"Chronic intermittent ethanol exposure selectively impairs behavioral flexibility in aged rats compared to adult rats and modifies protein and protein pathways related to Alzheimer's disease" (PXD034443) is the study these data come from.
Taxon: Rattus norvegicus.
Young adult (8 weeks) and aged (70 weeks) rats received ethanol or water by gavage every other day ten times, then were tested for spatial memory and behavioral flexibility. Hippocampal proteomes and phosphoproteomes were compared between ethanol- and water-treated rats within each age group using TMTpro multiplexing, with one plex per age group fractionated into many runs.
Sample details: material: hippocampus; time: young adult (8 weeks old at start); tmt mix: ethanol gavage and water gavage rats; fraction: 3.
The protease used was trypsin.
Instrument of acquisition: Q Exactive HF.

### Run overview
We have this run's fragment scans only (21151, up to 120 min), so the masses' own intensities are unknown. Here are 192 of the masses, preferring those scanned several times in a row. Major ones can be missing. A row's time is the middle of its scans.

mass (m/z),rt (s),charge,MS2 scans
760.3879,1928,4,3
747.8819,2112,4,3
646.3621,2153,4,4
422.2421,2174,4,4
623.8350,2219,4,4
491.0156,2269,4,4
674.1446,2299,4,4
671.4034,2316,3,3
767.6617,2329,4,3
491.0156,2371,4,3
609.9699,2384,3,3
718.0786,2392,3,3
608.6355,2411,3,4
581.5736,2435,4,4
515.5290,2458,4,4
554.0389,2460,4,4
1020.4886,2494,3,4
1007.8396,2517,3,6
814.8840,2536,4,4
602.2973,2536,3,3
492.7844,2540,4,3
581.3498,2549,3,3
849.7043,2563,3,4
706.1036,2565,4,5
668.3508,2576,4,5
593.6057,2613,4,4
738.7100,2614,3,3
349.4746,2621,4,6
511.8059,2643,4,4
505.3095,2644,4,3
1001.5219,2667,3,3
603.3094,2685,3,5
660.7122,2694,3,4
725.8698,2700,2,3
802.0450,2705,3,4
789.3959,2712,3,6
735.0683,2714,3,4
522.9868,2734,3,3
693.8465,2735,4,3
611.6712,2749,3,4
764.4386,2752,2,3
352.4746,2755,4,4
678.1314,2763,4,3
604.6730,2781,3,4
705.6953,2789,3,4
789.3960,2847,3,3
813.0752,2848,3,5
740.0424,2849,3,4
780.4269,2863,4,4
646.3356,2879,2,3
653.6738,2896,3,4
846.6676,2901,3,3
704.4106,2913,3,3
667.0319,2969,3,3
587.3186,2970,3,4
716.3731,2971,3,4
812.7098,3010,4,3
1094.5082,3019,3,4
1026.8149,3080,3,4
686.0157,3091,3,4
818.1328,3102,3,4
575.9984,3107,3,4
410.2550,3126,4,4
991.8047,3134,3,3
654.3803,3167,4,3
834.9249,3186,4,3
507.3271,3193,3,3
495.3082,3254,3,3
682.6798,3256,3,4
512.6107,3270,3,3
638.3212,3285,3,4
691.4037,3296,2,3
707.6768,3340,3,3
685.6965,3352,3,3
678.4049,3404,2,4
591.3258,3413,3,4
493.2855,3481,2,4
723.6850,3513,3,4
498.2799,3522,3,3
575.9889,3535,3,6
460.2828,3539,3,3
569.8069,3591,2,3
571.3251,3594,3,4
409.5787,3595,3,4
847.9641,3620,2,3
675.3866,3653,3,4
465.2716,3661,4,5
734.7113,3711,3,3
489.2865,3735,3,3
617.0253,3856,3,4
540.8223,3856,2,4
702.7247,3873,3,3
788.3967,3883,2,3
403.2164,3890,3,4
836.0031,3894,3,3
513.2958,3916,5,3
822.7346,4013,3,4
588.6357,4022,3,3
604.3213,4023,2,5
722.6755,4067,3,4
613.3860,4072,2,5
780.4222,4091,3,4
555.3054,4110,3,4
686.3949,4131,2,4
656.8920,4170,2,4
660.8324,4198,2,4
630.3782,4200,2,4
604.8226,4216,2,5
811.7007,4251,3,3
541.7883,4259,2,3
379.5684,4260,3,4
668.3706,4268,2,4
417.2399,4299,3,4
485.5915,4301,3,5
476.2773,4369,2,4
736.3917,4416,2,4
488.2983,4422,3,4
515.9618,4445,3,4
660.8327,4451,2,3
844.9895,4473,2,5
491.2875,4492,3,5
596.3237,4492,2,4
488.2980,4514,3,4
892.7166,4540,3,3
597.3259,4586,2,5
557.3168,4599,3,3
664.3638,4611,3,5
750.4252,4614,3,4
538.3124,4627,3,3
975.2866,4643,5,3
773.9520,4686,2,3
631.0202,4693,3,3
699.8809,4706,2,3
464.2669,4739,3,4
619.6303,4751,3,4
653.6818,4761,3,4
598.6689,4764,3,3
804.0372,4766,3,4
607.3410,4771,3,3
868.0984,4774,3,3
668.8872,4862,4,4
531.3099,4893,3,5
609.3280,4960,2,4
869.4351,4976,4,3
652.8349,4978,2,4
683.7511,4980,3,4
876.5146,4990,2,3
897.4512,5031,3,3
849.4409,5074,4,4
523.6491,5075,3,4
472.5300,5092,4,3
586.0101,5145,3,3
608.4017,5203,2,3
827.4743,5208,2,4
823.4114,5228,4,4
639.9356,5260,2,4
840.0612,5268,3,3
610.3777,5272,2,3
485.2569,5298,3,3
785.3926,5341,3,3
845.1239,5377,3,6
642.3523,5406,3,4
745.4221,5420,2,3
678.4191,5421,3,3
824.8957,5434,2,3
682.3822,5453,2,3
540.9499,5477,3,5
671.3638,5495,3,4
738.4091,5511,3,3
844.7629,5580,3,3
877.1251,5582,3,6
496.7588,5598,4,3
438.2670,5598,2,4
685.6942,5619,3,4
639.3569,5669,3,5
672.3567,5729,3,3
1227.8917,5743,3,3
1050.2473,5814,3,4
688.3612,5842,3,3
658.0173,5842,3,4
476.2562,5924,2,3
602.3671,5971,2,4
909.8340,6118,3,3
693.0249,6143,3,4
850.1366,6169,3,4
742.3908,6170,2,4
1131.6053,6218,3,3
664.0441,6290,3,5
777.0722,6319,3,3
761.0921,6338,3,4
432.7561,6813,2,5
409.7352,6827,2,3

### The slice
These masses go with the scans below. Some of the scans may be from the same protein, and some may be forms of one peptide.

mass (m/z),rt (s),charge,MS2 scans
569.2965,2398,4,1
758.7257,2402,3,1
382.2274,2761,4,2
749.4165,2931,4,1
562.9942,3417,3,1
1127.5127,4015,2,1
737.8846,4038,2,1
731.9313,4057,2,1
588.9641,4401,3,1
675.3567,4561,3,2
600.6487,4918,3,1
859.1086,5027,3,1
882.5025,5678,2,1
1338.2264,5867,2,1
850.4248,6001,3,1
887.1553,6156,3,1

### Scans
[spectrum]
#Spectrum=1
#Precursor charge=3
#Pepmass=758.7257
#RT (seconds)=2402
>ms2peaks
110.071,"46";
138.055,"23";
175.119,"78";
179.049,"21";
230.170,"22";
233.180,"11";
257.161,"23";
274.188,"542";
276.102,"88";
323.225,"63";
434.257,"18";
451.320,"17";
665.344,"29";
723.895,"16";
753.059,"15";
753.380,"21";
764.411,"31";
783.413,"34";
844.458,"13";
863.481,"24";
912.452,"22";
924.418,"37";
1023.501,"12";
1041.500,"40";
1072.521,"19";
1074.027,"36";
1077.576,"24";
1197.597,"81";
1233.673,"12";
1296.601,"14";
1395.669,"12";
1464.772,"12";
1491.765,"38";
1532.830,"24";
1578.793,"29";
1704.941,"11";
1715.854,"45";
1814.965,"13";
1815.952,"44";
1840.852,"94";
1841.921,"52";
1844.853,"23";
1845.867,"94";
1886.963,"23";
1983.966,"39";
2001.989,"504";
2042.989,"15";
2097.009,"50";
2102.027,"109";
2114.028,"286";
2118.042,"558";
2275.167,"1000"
Proposed peptides:
1) (tmtpro)-ESGSVVVDREESHVADVR	99%
Protein: MIA SH3 domain ER export factor 3 (Mia3, A0ABK0LMS4)
Ion assignments:
175.119: y1
274.188: y2
783.413: y7
912.452: y8
1041.500: y9
1197.597: y10
434.257: b1
665.344: b4
764.411: b5
863.481: b6
1077.576: b8
1233.673: b9
1491.765: b11
1578.793: b12
1715.854: b13
257.161: y2-17
1983.966: b16-17
753.059: prec-17^3
110.071: immonium H

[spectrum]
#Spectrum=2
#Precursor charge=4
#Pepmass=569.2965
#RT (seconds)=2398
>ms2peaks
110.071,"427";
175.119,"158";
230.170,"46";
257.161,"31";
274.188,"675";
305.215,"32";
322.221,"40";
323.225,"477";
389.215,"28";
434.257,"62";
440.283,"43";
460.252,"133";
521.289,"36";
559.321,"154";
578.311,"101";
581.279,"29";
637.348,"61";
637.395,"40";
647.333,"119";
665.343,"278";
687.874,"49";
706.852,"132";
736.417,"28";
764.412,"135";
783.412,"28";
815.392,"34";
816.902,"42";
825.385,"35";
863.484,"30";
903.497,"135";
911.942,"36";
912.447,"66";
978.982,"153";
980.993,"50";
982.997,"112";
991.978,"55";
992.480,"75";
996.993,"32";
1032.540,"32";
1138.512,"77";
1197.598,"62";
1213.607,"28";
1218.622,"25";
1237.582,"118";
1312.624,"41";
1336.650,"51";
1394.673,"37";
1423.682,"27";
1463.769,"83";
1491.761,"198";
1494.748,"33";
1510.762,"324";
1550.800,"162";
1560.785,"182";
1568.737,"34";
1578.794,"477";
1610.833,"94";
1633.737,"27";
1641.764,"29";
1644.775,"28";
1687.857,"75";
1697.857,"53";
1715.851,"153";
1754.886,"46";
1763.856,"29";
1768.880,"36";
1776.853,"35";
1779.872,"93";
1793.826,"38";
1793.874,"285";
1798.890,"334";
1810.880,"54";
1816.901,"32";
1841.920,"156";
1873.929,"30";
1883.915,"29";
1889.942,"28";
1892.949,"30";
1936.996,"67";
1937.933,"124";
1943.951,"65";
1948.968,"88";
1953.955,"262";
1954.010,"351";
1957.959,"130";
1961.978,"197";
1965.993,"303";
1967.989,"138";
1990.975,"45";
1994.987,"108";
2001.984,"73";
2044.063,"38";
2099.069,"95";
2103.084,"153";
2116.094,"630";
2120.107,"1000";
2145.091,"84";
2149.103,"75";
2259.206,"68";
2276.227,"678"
Same neutral mass as scan 1, in a different charge state and at about the same time. Shared peaks include that scan's b11, b12, b13, y1, y2, y7, y8 and y10.
Proposed peptides:
1) (tmtpro)-ESGSVVVDREESHVADVR	99%
Protein: MIA SH3 domain ER export factor 3 (Mia3, A0ABK0LMS4)
Ion assignments:
175.119: y1
274.188: y2
389.215: y3
460.252: y4
559.321: y5
783.412: y7
912.447: y8
1197.598: y10
1312.624: y11
1510.762: y13
434.257: b1
521.289: b2
578.311: b3
665.343: b4
764.412: b5
863.484: b6
1491.761: b11
1578.794: b12
1715.851: b13
257.161: y2-17
1394.673: y12-17
647.333: b4-18
1560.785: b12-18
1697.857: b13-18
992.480: b16-17^2
637.348: a4
736.417: a5
1463.769: a11
1550.800: a12
1687.857: a13
110.071: immonium H
305.215: intact tag

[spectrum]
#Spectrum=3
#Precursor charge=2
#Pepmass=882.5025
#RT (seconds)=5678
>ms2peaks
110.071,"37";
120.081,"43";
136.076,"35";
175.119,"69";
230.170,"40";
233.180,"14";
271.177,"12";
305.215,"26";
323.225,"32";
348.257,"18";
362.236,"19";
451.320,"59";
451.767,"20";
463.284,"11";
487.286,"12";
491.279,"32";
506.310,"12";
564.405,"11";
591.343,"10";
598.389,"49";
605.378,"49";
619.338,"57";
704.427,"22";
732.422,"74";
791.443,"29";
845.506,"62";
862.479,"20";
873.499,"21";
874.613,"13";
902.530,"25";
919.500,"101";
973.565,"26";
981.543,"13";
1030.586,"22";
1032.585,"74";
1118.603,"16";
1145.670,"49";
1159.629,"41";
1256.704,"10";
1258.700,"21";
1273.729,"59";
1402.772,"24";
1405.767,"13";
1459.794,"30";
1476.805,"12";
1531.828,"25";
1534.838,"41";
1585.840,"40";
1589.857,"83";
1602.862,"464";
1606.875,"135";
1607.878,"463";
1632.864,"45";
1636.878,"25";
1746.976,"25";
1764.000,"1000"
Proposed peptides:
1) (tmtpro)-GEQLLGAGEVFAIR	99%
Protein: Nischarin (Nisch, Q4G017)
Ion assignments:
175.119: y1
506.310: y4
605.378: y5
791.443: y7
862.479: y8
919.500: y9
1032.585: y10
1145.670: y11
1273.729: y12
1402.772: y13
362.236: b1
491.279: b2
619.338: b3
732.422: b4
845.506: b5
902.530: b6
973.565: b7
1030.586: b8
1159.629: b9
1258.700: b10
1405.767: b11
1476.805: b12
271.177: y2-17
1256.704: y12-17
463.284: a2
591.343: a3
704.427: a4
873.499: prec-18^2
1764.000: prec
120.081: immonium F
305.215: intact tag

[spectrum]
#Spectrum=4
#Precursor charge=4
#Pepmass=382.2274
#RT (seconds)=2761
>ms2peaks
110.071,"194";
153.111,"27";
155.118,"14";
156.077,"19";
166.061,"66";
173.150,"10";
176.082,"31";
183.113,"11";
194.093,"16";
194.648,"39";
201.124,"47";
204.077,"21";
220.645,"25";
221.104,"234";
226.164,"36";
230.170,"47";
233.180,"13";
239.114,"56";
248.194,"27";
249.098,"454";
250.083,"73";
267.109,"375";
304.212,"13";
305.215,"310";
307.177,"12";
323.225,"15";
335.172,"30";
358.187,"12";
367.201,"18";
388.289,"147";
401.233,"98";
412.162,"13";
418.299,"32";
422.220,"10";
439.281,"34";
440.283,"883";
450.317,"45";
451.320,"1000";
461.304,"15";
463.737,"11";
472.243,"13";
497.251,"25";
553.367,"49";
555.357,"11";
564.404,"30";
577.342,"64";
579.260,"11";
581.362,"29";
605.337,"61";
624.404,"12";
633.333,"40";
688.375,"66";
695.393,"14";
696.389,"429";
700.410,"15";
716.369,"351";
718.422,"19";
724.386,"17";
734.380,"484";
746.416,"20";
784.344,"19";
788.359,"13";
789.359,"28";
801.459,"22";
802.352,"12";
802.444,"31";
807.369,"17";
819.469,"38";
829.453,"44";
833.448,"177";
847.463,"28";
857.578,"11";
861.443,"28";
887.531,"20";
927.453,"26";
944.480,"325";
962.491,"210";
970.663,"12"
Proposed peptides:
1) (tmtpro)-EHYIDLK(tmtpro)	90%
Protein: Nucleoside diphosphate kinase A (Nme1, Q05982)
Ion assignments:
451.320: y1
226.164: y1^2
564.404: y2
734.380: b3
847.463: b4
962.491: b5
716.369: b3-18
829.453: b4-18
944.480: b5-18
819.469: a4
110.071: immonium H
305.215: intact tag

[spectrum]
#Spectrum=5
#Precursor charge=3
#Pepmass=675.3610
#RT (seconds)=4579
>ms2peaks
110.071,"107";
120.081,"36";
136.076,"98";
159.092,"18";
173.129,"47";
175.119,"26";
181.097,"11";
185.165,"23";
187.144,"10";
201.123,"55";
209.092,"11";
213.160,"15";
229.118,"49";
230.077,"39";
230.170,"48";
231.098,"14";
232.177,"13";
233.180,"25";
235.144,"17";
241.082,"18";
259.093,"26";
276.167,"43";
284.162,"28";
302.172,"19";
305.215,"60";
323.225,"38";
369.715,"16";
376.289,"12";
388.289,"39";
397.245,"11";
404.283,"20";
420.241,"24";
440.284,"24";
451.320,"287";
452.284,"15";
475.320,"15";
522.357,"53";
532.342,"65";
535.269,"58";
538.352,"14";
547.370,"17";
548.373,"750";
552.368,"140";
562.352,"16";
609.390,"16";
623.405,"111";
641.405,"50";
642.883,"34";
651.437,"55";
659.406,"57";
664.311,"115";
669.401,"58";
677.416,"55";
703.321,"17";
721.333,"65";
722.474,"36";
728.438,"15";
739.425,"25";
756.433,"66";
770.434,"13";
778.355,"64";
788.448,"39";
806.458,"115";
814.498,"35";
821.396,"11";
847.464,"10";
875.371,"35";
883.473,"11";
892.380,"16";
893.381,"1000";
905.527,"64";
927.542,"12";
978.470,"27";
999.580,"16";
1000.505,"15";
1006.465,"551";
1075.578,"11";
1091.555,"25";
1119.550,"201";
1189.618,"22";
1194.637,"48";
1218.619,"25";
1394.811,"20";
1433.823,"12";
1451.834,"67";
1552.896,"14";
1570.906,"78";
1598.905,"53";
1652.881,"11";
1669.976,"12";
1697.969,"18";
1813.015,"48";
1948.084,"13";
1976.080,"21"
Proposed peptides:
1) (tmtpro)-DDEGGDLLVEEPK(tmtpro)	99%
Protein: MIA SH3 domain ER export factor 3 (Mia3, A0ABK0LMS4)
Ion assignments:
451.320: y1
548.373: y2
677.416: y3
806.458: y4
905.527: y5
420.241: b1
535.269: b2
664.311: b3
721.333: b4
778.355: b5
893.381: b6
1006.465: b7
1119.550: b8
1218.619: b9
659.406: y3-18
788.448: y4-18
703.321: b4-18
875.371: b6-18
978.470: a7
1091.555: a8
185.165: internal LV-28
201.123: internal DL-28
213.160: internal LV
229.118: internal DL
230.077: internal GGD
231.098: internal EE-28
241.082: internal EE-18
259.093: internal EE
305.215: intact tag

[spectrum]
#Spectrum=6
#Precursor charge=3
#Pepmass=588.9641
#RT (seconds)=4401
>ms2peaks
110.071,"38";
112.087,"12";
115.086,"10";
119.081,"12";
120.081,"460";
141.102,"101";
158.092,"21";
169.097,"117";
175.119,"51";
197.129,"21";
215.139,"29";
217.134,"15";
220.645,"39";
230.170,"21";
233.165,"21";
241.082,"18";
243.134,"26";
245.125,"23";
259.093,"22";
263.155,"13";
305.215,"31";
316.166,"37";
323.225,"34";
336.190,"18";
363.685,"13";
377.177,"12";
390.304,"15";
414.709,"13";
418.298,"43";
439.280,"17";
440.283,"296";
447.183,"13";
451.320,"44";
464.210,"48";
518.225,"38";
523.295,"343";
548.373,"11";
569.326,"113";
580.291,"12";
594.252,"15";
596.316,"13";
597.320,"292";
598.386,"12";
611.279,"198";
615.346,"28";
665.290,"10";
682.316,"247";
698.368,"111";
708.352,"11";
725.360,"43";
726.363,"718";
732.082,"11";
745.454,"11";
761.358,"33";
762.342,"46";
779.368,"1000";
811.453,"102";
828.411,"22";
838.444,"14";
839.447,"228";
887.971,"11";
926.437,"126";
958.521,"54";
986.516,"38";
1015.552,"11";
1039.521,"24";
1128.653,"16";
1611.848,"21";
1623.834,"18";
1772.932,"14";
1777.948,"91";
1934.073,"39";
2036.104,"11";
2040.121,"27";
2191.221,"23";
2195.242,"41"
Proposed peptides:
1) (tmtpro)-YEELFPAFSDSR	99%
Protein: Alpha-soluble NSF attachment protein (Napa, P54921)
Ion assignments:
175.119: y1
377.177: y3
464.210: y4
611.279: y5
682.316: y6
779.368: y7
926.437: y8
1039.521: y9
597.320: b2
726.363: b3
839.447: b4
986.516: b5
158.092: y1-17
245.125: y2-17
447.183: y4-17
594.252: y5-17
665.290: y6-17
761.358: y7-18
762.342: y7-17
708.352: b3-18
440.283: a1
569.326: a2
698.368: a3
811.453: a4
958.521: a5
141.102: internal PA-28
169.097: internal PA
215.139: internal EL-28
241.082: internal EE-18
243.134: internal EL
259.093: internal EE
316.166: internal FPA
518.225: internal PAFSD
112.087: immonium R-17
120.081: immonium F
305.215: intact tag

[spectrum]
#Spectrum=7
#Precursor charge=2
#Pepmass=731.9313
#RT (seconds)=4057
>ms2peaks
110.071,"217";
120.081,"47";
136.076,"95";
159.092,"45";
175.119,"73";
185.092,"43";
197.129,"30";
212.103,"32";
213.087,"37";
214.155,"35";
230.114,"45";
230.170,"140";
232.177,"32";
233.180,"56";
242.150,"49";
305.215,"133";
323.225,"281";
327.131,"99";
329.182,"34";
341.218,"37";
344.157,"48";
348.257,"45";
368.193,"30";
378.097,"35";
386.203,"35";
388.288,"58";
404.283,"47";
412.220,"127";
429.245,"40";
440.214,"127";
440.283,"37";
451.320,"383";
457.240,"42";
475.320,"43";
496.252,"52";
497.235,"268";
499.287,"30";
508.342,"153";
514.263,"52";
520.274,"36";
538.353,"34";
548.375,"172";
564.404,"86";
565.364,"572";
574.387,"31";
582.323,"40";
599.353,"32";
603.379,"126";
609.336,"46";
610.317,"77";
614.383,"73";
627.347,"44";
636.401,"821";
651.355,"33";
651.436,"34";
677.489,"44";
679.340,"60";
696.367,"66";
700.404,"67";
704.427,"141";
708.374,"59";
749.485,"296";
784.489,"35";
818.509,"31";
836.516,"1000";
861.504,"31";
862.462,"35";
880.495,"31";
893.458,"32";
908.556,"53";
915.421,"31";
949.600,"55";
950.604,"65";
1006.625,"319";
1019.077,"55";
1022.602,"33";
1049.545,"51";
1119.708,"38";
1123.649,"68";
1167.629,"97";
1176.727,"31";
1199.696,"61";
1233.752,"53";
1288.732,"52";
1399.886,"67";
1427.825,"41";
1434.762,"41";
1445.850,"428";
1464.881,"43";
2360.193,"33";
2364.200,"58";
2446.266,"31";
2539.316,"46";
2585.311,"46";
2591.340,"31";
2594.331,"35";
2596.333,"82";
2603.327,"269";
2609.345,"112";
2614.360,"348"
Proposed peptides:
1) QTGGLGISIAGGK(tmtpro)	99%
Protein: Scribble planar cell polarity protein (Scrib, A0ABK0LKA1)
Ion assignments:
451.320: y1
508.342: y2
565.364: y3
636.401: y4
749.485: y5
836.516: y6
949.600: y7
1006.625: y8
1119.708: y9
1176.727: y10
1233.752: y11
230.114: b2
344.157: b4
457.240: b5
514.263: b6
627.347: b7
818.509: y6-18
212.103: b2-18
213.087: b2-17
327.131: b4-17
440.214: b5-17
496.252: b6-18
497.235: b6-17
609.336: b7-18
610.317: b7-17
696.367: b8-18
880.495: b10-18
429.245: a5
599.353: a7
242.150: internal IAG
329.182: internal TGGL
341.218: internal GLGI
305.215: intact tag
950.604: y7 M+1

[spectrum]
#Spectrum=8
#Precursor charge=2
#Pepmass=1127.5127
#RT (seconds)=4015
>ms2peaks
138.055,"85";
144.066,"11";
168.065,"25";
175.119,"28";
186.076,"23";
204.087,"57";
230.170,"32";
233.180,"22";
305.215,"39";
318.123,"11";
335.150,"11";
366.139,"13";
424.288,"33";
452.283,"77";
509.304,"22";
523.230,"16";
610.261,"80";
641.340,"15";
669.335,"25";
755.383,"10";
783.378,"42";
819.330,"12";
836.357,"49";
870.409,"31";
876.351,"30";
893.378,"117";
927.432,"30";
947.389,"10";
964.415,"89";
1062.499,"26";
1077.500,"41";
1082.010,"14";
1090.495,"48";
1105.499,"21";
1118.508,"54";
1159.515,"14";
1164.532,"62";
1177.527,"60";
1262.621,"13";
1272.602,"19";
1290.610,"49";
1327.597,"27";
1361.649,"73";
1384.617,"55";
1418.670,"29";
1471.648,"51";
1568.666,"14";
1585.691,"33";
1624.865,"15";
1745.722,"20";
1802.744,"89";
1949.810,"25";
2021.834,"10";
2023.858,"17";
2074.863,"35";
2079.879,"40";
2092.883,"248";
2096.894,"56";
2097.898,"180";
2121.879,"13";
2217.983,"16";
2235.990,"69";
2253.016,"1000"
Proposed peptides:
1) (tmtpro)-FGC(cam)NSGYSLAGPESSTC(cam)R	99%
Protein: Sushi domain containing 2 (Susd2, A0A0G2K0Q8)
Ion assignments:
175.119: y1
335.150: y2
523.230: y4
610.261: y5
836.357: y7
893.378: y8
964.415: y9
1077.500: y10
1164.532: y11
1327.597: y12
1384.617: y13
1471.648: y14
1585.691: y15
1745.722: y16
1802.744: y17
452.283: b1
509.304: b2
669.335: b3
783.378: b4
870.409: b5
927.432: b6
1090.495: b7
1177.527: b8
1290.610: b9
1361.649: b10
1418.670: b11
318.123: y2-17
819.330: y7-17
876.351: y8-17
947.389: y9-17
1568.666: y15-17
1159.515: b8-18
1272.602: b9-18
424.288: a1
641.340: a3
755.383: a4
1062.499: a7
1262.621: a9
1118.508: prec-18^2
305.215: intact tag

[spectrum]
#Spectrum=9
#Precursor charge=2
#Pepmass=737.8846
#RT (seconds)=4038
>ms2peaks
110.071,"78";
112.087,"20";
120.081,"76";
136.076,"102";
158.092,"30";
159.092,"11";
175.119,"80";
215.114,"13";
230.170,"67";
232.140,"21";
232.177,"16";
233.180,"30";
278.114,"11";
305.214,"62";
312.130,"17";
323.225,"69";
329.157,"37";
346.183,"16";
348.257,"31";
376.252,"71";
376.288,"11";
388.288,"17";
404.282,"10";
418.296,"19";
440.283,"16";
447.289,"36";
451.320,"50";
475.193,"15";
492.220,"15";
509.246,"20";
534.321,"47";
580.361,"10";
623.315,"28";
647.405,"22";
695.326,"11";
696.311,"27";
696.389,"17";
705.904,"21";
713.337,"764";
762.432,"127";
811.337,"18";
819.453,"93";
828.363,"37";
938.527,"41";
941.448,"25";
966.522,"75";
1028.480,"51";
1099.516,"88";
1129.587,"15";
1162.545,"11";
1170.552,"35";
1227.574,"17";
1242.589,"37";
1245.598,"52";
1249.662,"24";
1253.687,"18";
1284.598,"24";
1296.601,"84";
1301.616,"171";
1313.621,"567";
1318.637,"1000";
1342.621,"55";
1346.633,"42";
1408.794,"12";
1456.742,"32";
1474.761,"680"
Proposed peptides:
1) (tmtpro)-AASLDGFYNGR	99%
Protein: Seizure related 6 homolog (Sez6, F1MA42)
Ion assignments:
175.119: y1
232.140: y2
346.183: y3
509.246: y4
713.337: y6
828.363: y7
941.448: y8
1028.480: y9
1099.516: y10
376.252: b1
447.289: b2
534.321: b3
647.405: b4
762.432: b5
819.453: b6
966.522: b7
1129.587: b8
158.092: y1-17
215.114: y2-17
329.157: y3-17
492.220: y4-17
696.311: y6-17
811.337: y7-17
348.257: a1
938.527: a7
1474.761: prec
112.087: immonium R-17
120.081: immonium F
136.076: immonium Y
305.214: intact tag

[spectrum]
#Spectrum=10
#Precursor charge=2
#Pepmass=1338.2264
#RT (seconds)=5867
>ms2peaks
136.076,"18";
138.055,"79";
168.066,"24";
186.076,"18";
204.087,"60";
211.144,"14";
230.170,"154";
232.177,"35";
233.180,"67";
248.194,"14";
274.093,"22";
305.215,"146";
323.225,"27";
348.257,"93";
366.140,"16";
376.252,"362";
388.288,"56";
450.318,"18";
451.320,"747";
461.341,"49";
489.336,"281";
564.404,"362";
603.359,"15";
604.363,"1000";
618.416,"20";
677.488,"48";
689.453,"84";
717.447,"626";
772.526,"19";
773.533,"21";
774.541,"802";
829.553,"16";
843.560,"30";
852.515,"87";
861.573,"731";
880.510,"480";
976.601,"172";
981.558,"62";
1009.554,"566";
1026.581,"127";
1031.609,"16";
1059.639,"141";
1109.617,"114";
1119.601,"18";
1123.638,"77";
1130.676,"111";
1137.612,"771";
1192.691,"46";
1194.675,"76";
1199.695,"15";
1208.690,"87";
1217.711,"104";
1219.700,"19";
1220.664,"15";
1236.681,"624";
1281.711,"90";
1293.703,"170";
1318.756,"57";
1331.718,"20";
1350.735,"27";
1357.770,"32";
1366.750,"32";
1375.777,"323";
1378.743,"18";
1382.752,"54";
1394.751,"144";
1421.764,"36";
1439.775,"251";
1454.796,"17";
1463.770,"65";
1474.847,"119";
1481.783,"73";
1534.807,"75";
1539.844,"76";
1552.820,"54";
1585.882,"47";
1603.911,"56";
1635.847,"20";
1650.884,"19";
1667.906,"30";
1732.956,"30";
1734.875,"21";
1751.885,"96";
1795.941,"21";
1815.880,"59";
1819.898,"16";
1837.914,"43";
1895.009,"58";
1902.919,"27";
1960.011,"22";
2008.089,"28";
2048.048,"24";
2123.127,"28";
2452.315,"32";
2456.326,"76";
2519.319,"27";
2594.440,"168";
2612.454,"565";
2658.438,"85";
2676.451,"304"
Proposed peptides:
1) (tmtpro)-AIDIYEQVGTSAM(ox)DSPLLK(tmtpro)	99%
Protein: Alpha-soluble NSF attachment protein (Napa, P54921)
Ion assignments:
451.320: y1
564.404: y2
677.488: y3
774.541: y4
861.573: y5
976.601: y6
1123.638: y7
1194.675: y8
1281.711: y9
1382.752: y10
1439.775: y11
1795.941: y14
376.252: b1
489.336: b2
604.363: b3
717.447: b4
880.510: b5
1009.554: b6
1137.612: b7
1236.681: b8
1293.703: b9
1394.751: b10
1481.783: b11
1552.820: b12
843.560: y5-18
1059.639: y7-64
1130.676: y8-64
1217.711: y9-64
1318.756: y10-64
1375.777: y11-64
1421.764: y11-18
1474.847: y12-64
1895.009: y15-64
2008.089: y16-64
2123.127: y17-64
1119.601: b7-18
1463.770: b11-18
1534.807: b12-18
1635.847: b13-64
1837.914: b15-64
2048.048: b17-64
348.257: a1
461.341: a2
689.453: a4
852.515: a5
981.558: a6
1109.617: a7
1208.690: a8
1366.750: a10
211.144: internal PL
136.076: immonium Y
305.215: intact tag

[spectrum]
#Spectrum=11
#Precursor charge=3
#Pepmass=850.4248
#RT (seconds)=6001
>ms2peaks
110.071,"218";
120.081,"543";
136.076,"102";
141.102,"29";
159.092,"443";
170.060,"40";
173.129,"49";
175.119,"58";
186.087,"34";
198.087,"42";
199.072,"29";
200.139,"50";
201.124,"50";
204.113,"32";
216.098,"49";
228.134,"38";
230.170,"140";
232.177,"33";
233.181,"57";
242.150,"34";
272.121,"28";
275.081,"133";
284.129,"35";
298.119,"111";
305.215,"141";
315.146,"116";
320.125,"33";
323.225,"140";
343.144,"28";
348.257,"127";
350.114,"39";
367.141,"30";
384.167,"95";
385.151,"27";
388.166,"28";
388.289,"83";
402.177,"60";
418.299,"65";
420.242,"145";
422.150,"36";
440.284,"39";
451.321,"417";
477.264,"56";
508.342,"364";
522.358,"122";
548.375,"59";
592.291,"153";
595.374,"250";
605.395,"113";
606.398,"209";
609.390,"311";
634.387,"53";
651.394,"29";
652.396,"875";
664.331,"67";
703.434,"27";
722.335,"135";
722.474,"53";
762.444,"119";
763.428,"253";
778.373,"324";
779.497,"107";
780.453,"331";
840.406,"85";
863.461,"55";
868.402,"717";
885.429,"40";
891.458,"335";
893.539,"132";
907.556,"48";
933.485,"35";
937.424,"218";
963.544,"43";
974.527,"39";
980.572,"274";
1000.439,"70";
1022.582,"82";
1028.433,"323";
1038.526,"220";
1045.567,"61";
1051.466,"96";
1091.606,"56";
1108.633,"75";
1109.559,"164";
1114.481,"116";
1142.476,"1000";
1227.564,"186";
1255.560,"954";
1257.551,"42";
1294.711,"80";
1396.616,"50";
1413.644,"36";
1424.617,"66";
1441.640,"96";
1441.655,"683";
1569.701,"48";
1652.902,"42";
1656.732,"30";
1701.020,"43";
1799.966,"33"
Proposed peptides:
1) (tmtpro)-GDDEFC(cam)NIWQSLQGSGK(tmtpro)	99%
Protein: 5'-3' exoribonuclease 1 (Xrn1, D4ABN8)
Ion assignments:
451.321: y1
508.342: y2
595.374: y3
652.396: y4
780.453: y5
893.539: y6
980.572: y7
1108.633: y8
1294.711: y9
477.264: b2
592.291: b3
868.402: b5
1028.433: b6
1142.476: b7
1255.560: b8
1441.640: b9
1569.701: b10
1656.732: b11
634.387: y4-18
762.444: y5-18
763.428: y5-17
963.544: y7-17
1091.606: y8-17
1424.617: b9-17
840.406: a5
1000.439: a6
1114.481: a7
1227.564: a8
1413.644: a9
173.129: internal SL-28
186.087: internal QG
198.087: internal QS-18
200.139: internal NI-28
201.124: internal SL
216.098: internal QS
228.134: internal NI
242.150: internal LQ
275.081: internal C(cam)N
315.146: internal WQ
384.167: internal WQS-18
388.166: internal C(cam)NI
402.177: internal WQS
422.150: internal FC(cam)N
120.081: immonium F
159.092: immonium W
305.215: intact tag

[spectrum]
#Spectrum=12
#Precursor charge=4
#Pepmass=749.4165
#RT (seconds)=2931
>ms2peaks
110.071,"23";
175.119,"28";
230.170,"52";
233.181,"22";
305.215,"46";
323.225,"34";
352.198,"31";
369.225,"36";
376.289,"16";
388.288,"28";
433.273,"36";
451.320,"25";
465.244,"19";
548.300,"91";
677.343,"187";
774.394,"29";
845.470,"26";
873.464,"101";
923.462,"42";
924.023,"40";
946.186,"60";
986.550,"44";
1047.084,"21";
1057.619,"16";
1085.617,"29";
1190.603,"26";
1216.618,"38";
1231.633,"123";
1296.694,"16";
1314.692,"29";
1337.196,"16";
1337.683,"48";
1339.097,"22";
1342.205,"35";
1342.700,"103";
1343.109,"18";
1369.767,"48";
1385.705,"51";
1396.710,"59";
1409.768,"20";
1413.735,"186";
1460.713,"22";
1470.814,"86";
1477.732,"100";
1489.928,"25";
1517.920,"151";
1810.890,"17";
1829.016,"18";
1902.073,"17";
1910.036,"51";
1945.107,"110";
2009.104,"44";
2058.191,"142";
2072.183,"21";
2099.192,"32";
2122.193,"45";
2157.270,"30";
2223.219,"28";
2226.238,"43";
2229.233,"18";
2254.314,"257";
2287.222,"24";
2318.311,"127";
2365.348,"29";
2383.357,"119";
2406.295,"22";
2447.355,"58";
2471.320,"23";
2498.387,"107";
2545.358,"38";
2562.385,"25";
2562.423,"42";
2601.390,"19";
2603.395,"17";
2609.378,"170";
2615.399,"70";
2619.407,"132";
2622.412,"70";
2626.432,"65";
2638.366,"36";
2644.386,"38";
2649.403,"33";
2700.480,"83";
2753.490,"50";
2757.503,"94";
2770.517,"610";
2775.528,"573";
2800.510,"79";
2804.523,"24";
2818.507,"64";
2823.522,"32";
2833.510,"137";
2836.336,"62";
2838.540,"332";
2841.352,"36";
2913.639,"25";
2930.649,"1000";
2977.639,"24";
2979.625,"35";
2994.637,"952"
Proposed peptides:
1) (tmtpro)-QDEPVIVK(tmtpro)PM(ox)PGRPNTQNPPR	99%
Protein: MIA SH3 domain ER export factor 3 (Mia3, A0ABK0LMS4)
Ion assignments:
175.119: y1
369.225: y3
923.462: y8
1477.732: y13
1910.036: y14
2009.104: y15
2122.193: y16
2318.311: y18
2447.355: y19
2562.385: y20
433.273: b1
548.300: b2
677.343: b3
774.394: b4
873.464: b5
986.550: b6
1085.617: b7
1517.920: b8
2072.183: b13
2626.432: b18
352.198: y3-17
1216.618: y11-17
1413.735: y13-64
1460.713: y13-17
1945.107: y15-64
2058.191: y16-64
2157.270: y17-64
2254.314: y18-64
2383.357: y19-64
2498.387: y20-64
2545.358: y20-17
2562.423: b18-64
845.470: a5
1057.619: a7
1489.928: a8
2994.637: prec
305.215: intact tag

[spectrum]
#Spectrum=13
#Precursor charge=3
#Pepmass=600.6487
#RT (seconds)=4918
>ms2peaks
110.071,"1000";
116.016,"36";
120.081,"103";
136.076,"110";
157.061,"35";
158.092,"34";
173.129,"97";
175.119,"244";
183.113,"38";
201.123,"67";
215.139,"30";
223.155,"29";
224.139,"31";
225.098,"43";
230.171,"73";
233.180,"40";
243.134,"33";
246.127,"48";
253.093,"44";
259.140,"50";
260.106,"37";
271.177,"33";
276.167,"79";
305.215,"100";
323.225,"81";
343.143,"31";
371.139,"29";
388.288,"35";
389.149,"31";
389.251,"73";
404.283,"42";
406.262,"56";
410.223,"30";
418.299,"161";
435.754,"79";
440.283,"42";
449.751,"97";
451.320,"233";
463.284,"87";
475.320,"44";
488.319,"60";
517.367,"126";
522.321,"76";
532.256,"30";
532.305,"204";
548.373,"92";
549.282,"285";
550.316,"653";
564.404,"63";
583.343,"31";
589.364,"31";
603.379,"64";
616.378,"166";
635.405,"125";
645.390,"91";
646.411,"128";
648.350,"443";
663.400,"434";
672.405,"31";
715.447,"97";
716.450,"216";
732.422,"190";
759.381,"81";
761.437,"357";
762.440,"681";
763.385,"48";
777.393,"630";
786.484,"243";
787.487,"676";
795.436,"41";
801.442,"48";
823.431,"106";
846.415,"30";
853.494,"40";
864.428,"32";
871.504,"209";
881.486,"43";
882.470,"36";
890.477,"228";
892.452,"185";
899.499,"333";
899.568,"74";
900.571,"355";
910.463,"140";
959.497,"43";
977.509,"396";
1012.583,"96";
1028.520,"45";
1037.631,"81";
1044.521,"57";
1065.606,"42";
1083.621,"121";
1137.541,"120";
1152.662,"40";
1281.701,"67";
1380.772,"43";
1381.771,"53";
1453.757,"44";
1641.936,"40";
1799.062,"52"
Proposed peptides:
1) (tmtpro)-TGSLC(cam)SLEVC(cam)ITR	99%
Protein: Trafficking protein particle complex subunit 10 (Trappc10, F1MAQ4)
Ion assignments:
175.119: y1
276.167: y2
389.251: y3
549.282: y4
648.350: y5
777.393: y6
890.477: y7
977.509: y8
1137.541: y9
406.262: b1
463.284: b2
550.316: b3
663.400: b4
823.431: b5
910.463: b6
158.092: y1-17
259.140: y2-17
532.256: y4-17
759.381: y6-18
959.497: y8-18
532.305: b3-18
645.390: b4-18
892.452: b6-18
522.321: a3
635.405: a4
795.436: a5
882.470: a6
371.139: internal EVC(cam)-18
389.149: internal EVC(cam)
305.215: intact tag

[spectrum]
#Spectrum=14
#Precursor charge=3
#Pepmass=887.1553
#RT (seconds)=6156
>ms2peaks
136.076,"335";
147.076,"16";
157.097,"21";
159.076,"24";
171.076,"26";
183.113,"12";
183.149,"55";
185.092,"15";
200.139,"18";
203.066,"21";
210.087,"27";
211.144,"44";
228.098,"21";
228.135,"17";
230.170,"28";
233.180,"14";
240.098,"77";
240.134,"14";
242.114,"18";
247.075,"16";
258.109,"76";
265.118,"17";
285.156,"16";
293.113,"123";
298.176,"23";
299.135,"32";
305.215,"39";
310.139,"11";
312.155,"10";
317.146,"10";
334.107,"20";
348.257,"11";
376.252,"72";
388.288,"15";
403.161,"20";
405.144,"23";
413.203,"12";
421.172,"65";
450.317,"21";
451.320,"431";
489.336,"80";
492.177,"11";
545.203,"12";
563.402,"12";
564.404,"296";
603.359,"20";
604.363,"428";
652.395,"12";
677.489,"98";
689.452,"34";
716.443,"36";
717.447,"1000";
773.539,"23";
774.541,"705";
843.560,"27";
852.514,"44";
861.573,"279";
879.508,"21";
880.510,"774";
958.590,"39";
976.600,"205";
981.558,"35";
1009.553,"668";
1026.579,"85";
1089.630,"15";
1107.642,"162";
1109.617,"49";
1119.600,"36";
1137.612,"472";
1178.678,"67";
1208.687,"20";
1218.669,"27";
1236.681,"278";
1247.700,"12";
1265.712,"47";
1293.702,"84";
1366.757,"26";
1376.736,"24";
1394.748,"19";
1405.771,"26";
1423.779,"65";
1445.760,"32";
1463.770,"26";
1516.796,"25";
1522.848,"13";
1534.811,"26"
Relative to scan 10, the neutral mass is about 15.99 Da lighter. The peaks in common include scan 10's b9, b10, y1, y2, y3, y4, y5 and y6. Shifted by that mass: scan 10's y7 to 1107.642, y8 to 1178.678, y9 to 1265.712, y10 to 1366.757, y11 to 1423.779.
Proposed peptides:
1) (tmtpro)-AIDIYEQVGTSAMDSPLLK(tmtpro)	99%
Protein: Alpha-soluble NSF attachment protein (Napa, P54921)
Ion assignments:
451.320: y1
564.404: y2
677.489: y3
774.541: y4
861.573: y5
976.600: y6
1107.642: y7
1178.678: y8
1265.712: y9
1366.757: y10
1423.779: y11
1522.848: y12
376.252: b1
489.336: b2
604.363: b3
717.447: b4
880.510: b5
1009.553: b6
1137.612: b7
1236.681: b8
1293.702: b9
1394.748: b10
843.560: y5-18
958.590: y6-18
1089.630: y7-18
1247.700: y9-18
1405.771: y11-18
1119.600: b7-18
1218.669: b8-18
1376.736: b10-18
1463.770: b11-18
1534.811: b12-18
348.257: a1
689.452: a4
852.514: a5
981.558: a6
1109.617: a7
1208.687: a8
157.097: internal VG
159.076: internal GT
183.149: internal PL-28
185.092: internal SP
200.139: internal QV-28
203.066: internal DS
211.144: internal PL
228.135: internal QV
240.098: internal EQ-18
247.075: internal MD
258.109: internal EQ
265.118: internal YE-28
285.156: internal QVG
293.113: internal YE
298.176: internal SPL
317.146: internal GTSA
334.107: internal MDS
403.161: internal YEQ-18
405.144: internal SAMD
413.203: internal DSPL
421.172: internal YEQ
136.076: immonium Y
305.215: intact tag

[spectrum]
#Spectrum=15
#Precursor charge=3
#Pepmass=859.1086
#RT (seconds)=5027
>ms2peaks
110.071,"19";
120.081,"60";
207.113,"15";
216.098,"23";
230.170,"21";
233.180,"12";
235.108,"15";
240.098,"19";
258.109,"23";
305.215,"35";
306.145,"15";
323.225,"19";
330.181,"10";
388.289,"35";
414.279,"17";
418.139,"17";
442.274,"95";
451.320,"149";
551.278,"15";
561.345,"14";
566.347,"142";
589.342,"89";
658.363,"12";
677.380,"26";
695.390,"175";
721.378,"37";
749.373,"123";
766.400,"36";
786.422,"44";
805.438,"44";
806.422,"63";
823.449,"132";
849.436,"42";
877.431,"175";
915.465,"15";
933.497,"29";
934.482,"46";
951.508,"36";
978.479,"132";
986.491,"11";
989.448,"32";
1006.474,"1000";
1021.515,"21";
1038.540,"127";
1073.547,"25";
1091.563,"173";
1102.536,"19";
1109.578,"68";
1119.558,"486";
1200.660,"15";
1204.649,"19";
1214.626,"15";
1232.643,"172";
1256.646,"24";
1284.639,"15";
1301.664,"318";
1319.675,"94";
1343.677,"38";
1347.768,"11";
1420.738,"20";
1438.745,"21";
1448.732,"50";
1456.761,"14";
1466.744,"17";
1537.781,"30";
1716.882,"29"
Proposed peptides:
1) (tmtpro)-HFC(cam)QEILSFASQQEDK(tmtpro)	99%
Protein: Trafficking protein particle complex subunit 10 (Trappc10, F1MAQ4)
Ion assignments:
451.320: y1
566.347: y2
695.390: y3
823.449: y4
951.508: y5
1038.540: y6
1109.578: y7
1256.646: y8
1343.677: y9
1456.761: y10
442.274: b1
589.342: b2
749.373: b3
877.431: b4
1006.474: b5
1119.558: b6
1232.643: b7
1319.675: b8
1466.744: b9
1537.781: b10
677.380: y3-18
805.438: y4-18
806.422: y4-17
933.497: y5-18
934.482: y5-17
1021.515: y6-17
1091.563: y7-18
1438.745: y10-18
989.448: b5-17
1102.536: b6-17
551.278: b6-18^2
1214.626: b7-18
1301.664: b8-18
1448.732: b9-18
414.279: a1
561.345: a2
721.378: a3
849.436: a4
978.479: a5
1204.649: a7
207.113: internal SF-28
216.098: internal SQ
235.108: internal SF
240.098: internal QE-18
258.109: internal QE
306.145: internal SFA
418.139: internal C(cam)QE
110.071: immonium H
120.081: immonium F
305.215: intact tag

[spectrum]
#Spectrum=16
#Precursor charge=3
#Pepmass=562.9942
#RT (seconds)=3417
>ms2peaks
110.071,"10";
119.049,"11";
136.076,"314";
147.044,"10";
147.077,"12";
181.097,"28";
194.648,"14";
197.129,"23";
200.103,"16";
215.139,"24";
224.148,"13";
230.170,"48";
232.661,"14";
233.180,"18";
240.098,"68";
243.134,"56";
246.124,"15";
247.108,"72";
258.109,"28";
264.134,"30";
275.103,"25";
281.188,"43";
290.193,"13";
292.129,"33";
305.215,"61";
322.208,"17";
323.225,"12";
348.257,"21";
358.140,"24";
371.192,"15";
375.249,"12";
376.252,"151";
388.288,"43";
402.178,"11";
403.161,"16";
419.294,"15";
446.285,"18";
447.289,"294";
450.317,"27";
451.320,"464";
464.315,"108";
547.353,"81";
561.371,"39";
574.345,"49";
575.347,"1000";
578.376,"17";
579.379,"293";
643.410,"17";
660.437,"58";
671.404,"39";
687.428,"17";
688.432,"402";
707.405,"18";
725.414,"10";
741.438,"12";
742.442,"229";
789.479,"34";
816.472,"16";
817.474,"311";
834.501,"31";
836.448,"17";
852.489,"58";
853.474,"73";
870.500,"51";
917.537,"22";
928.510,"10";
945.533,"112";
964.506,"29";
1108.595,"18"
Proposed peptides:
1) (tmtpro)-AAQLEQYQK(tmtpro)	99%
Protein: Alpha-soluble NSF attachment protein (Napa, P54921) (or a close relative)
Ion assignments:
451.320: y1
579.379: y2
290.193: y2^2
742.442: y3
870.500: y4
376.252: b1
447.289: b2
575.347: b3
688.432: b4
817.474: b5
945.533: b6
1108.595: b7
561.371: y2-18
725.414: y3-17
852.489: y4-18
853.474: y4-17
671.404: b4-17
928.510: b6-17
348.257: a1
419.294: a2
547.353: a3
660.437: a4
789.479: a5
917.537: a6
200.103: internal AQ
215.139: internal LE-28
240.098: internal EQ-18
243.134: internal LE
258.109: internal EQ
264.134: internal QY-28
292.129: internal QY
371.192: internal QLE
136.076: immonium Y
305.215: intact tag

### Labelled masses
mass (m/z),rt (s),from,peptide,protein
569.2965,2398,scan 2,(tmtpro)-ESGSVVVDREESHVADVR,Mia3
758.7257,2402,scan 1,(tmtpro)-ESGSVVVDREESHVADVR,Mia3
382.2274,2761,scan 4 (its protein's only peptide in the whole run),(tmtpro)-EHYIDLK(tmtpro),Nme1 (rests on one peptide)
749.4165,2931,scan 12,(tmtpro)-QDEPVIVK(tmtpro)PM(ox)PGRPNTQNPPR,Mia3
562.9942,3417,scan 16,(tmtpro)-AAQLEQYQK(tmtpro),Napa (or a close relative)
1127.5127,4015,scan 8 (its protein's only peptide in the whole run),(tmtpro)-FGC(cam)NSGYSLAGPESSTC(cam)R,Susd2 (rests on one peptide)
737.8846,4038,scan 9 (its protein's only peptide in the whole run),(tmtpro)-AASLDGFYNGR,Sez6 (rests on one peptide)
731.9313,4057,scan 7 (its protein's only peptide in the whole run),QTGGLGISIAGGK(tmtpro),Scrib (rests on one peptide)
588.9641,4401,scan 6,(tmtpro)-YEELFPAFSDSR,Napa
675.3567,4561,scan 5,(tmtpro)-DDEGGDLLVEEPK(tmtpro),Mia3
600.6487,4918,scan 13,(tmtpro)-TGSLC(cam)SLEVC(cam)ITR,Trappc10
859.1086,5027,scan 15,(tmtpro)-HFC(cam)QEILSFASQQEDK(tmtpro),Trappc10
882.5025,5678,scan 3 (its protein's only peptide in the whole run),(tmtpro)-GEQLLGAGEVFAIR,Nisch (rests on one peptide)
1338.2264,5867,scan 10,(tmtpro)-AIDIYEQVGTSAM(ox)DSPLLK(tmtpro),Napa
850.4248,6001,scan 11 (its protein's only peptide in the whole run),(tmtpro)-GDDEFC(cam)NIWQSLQGSGK(tmtpro),Xrn1 (rests on one peptide)
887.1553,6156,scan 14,(tmtpro)-AIDIYEQVGTSAMDSPLLK(tmtpro),Napa

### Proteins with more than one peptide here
- Scans 1, 2, 5 and 12: 3 peptides of MIA SH3 domain ER export factor 3 (Mia3, A0ABK0LMS4). These scans cover residues 428-440, 790-807 and 1703-1723 of its 1968 residues.
- Scans 6, 10, 14 and 16: 3 peptides of Alpha-soluble NSF attachment protein (Napa, P54921). These scans cover residues 172-199 and 228-239 of its 295 residues. 1 of the peptides could also come from a close relative.
- Scans 13 and 15: 2 peptides of Trafficking protein particle complex subunit 10 (Trappc10, F1MAQ4). These scans cover residues 558-573 and 1076-1088 of its 1259 residues.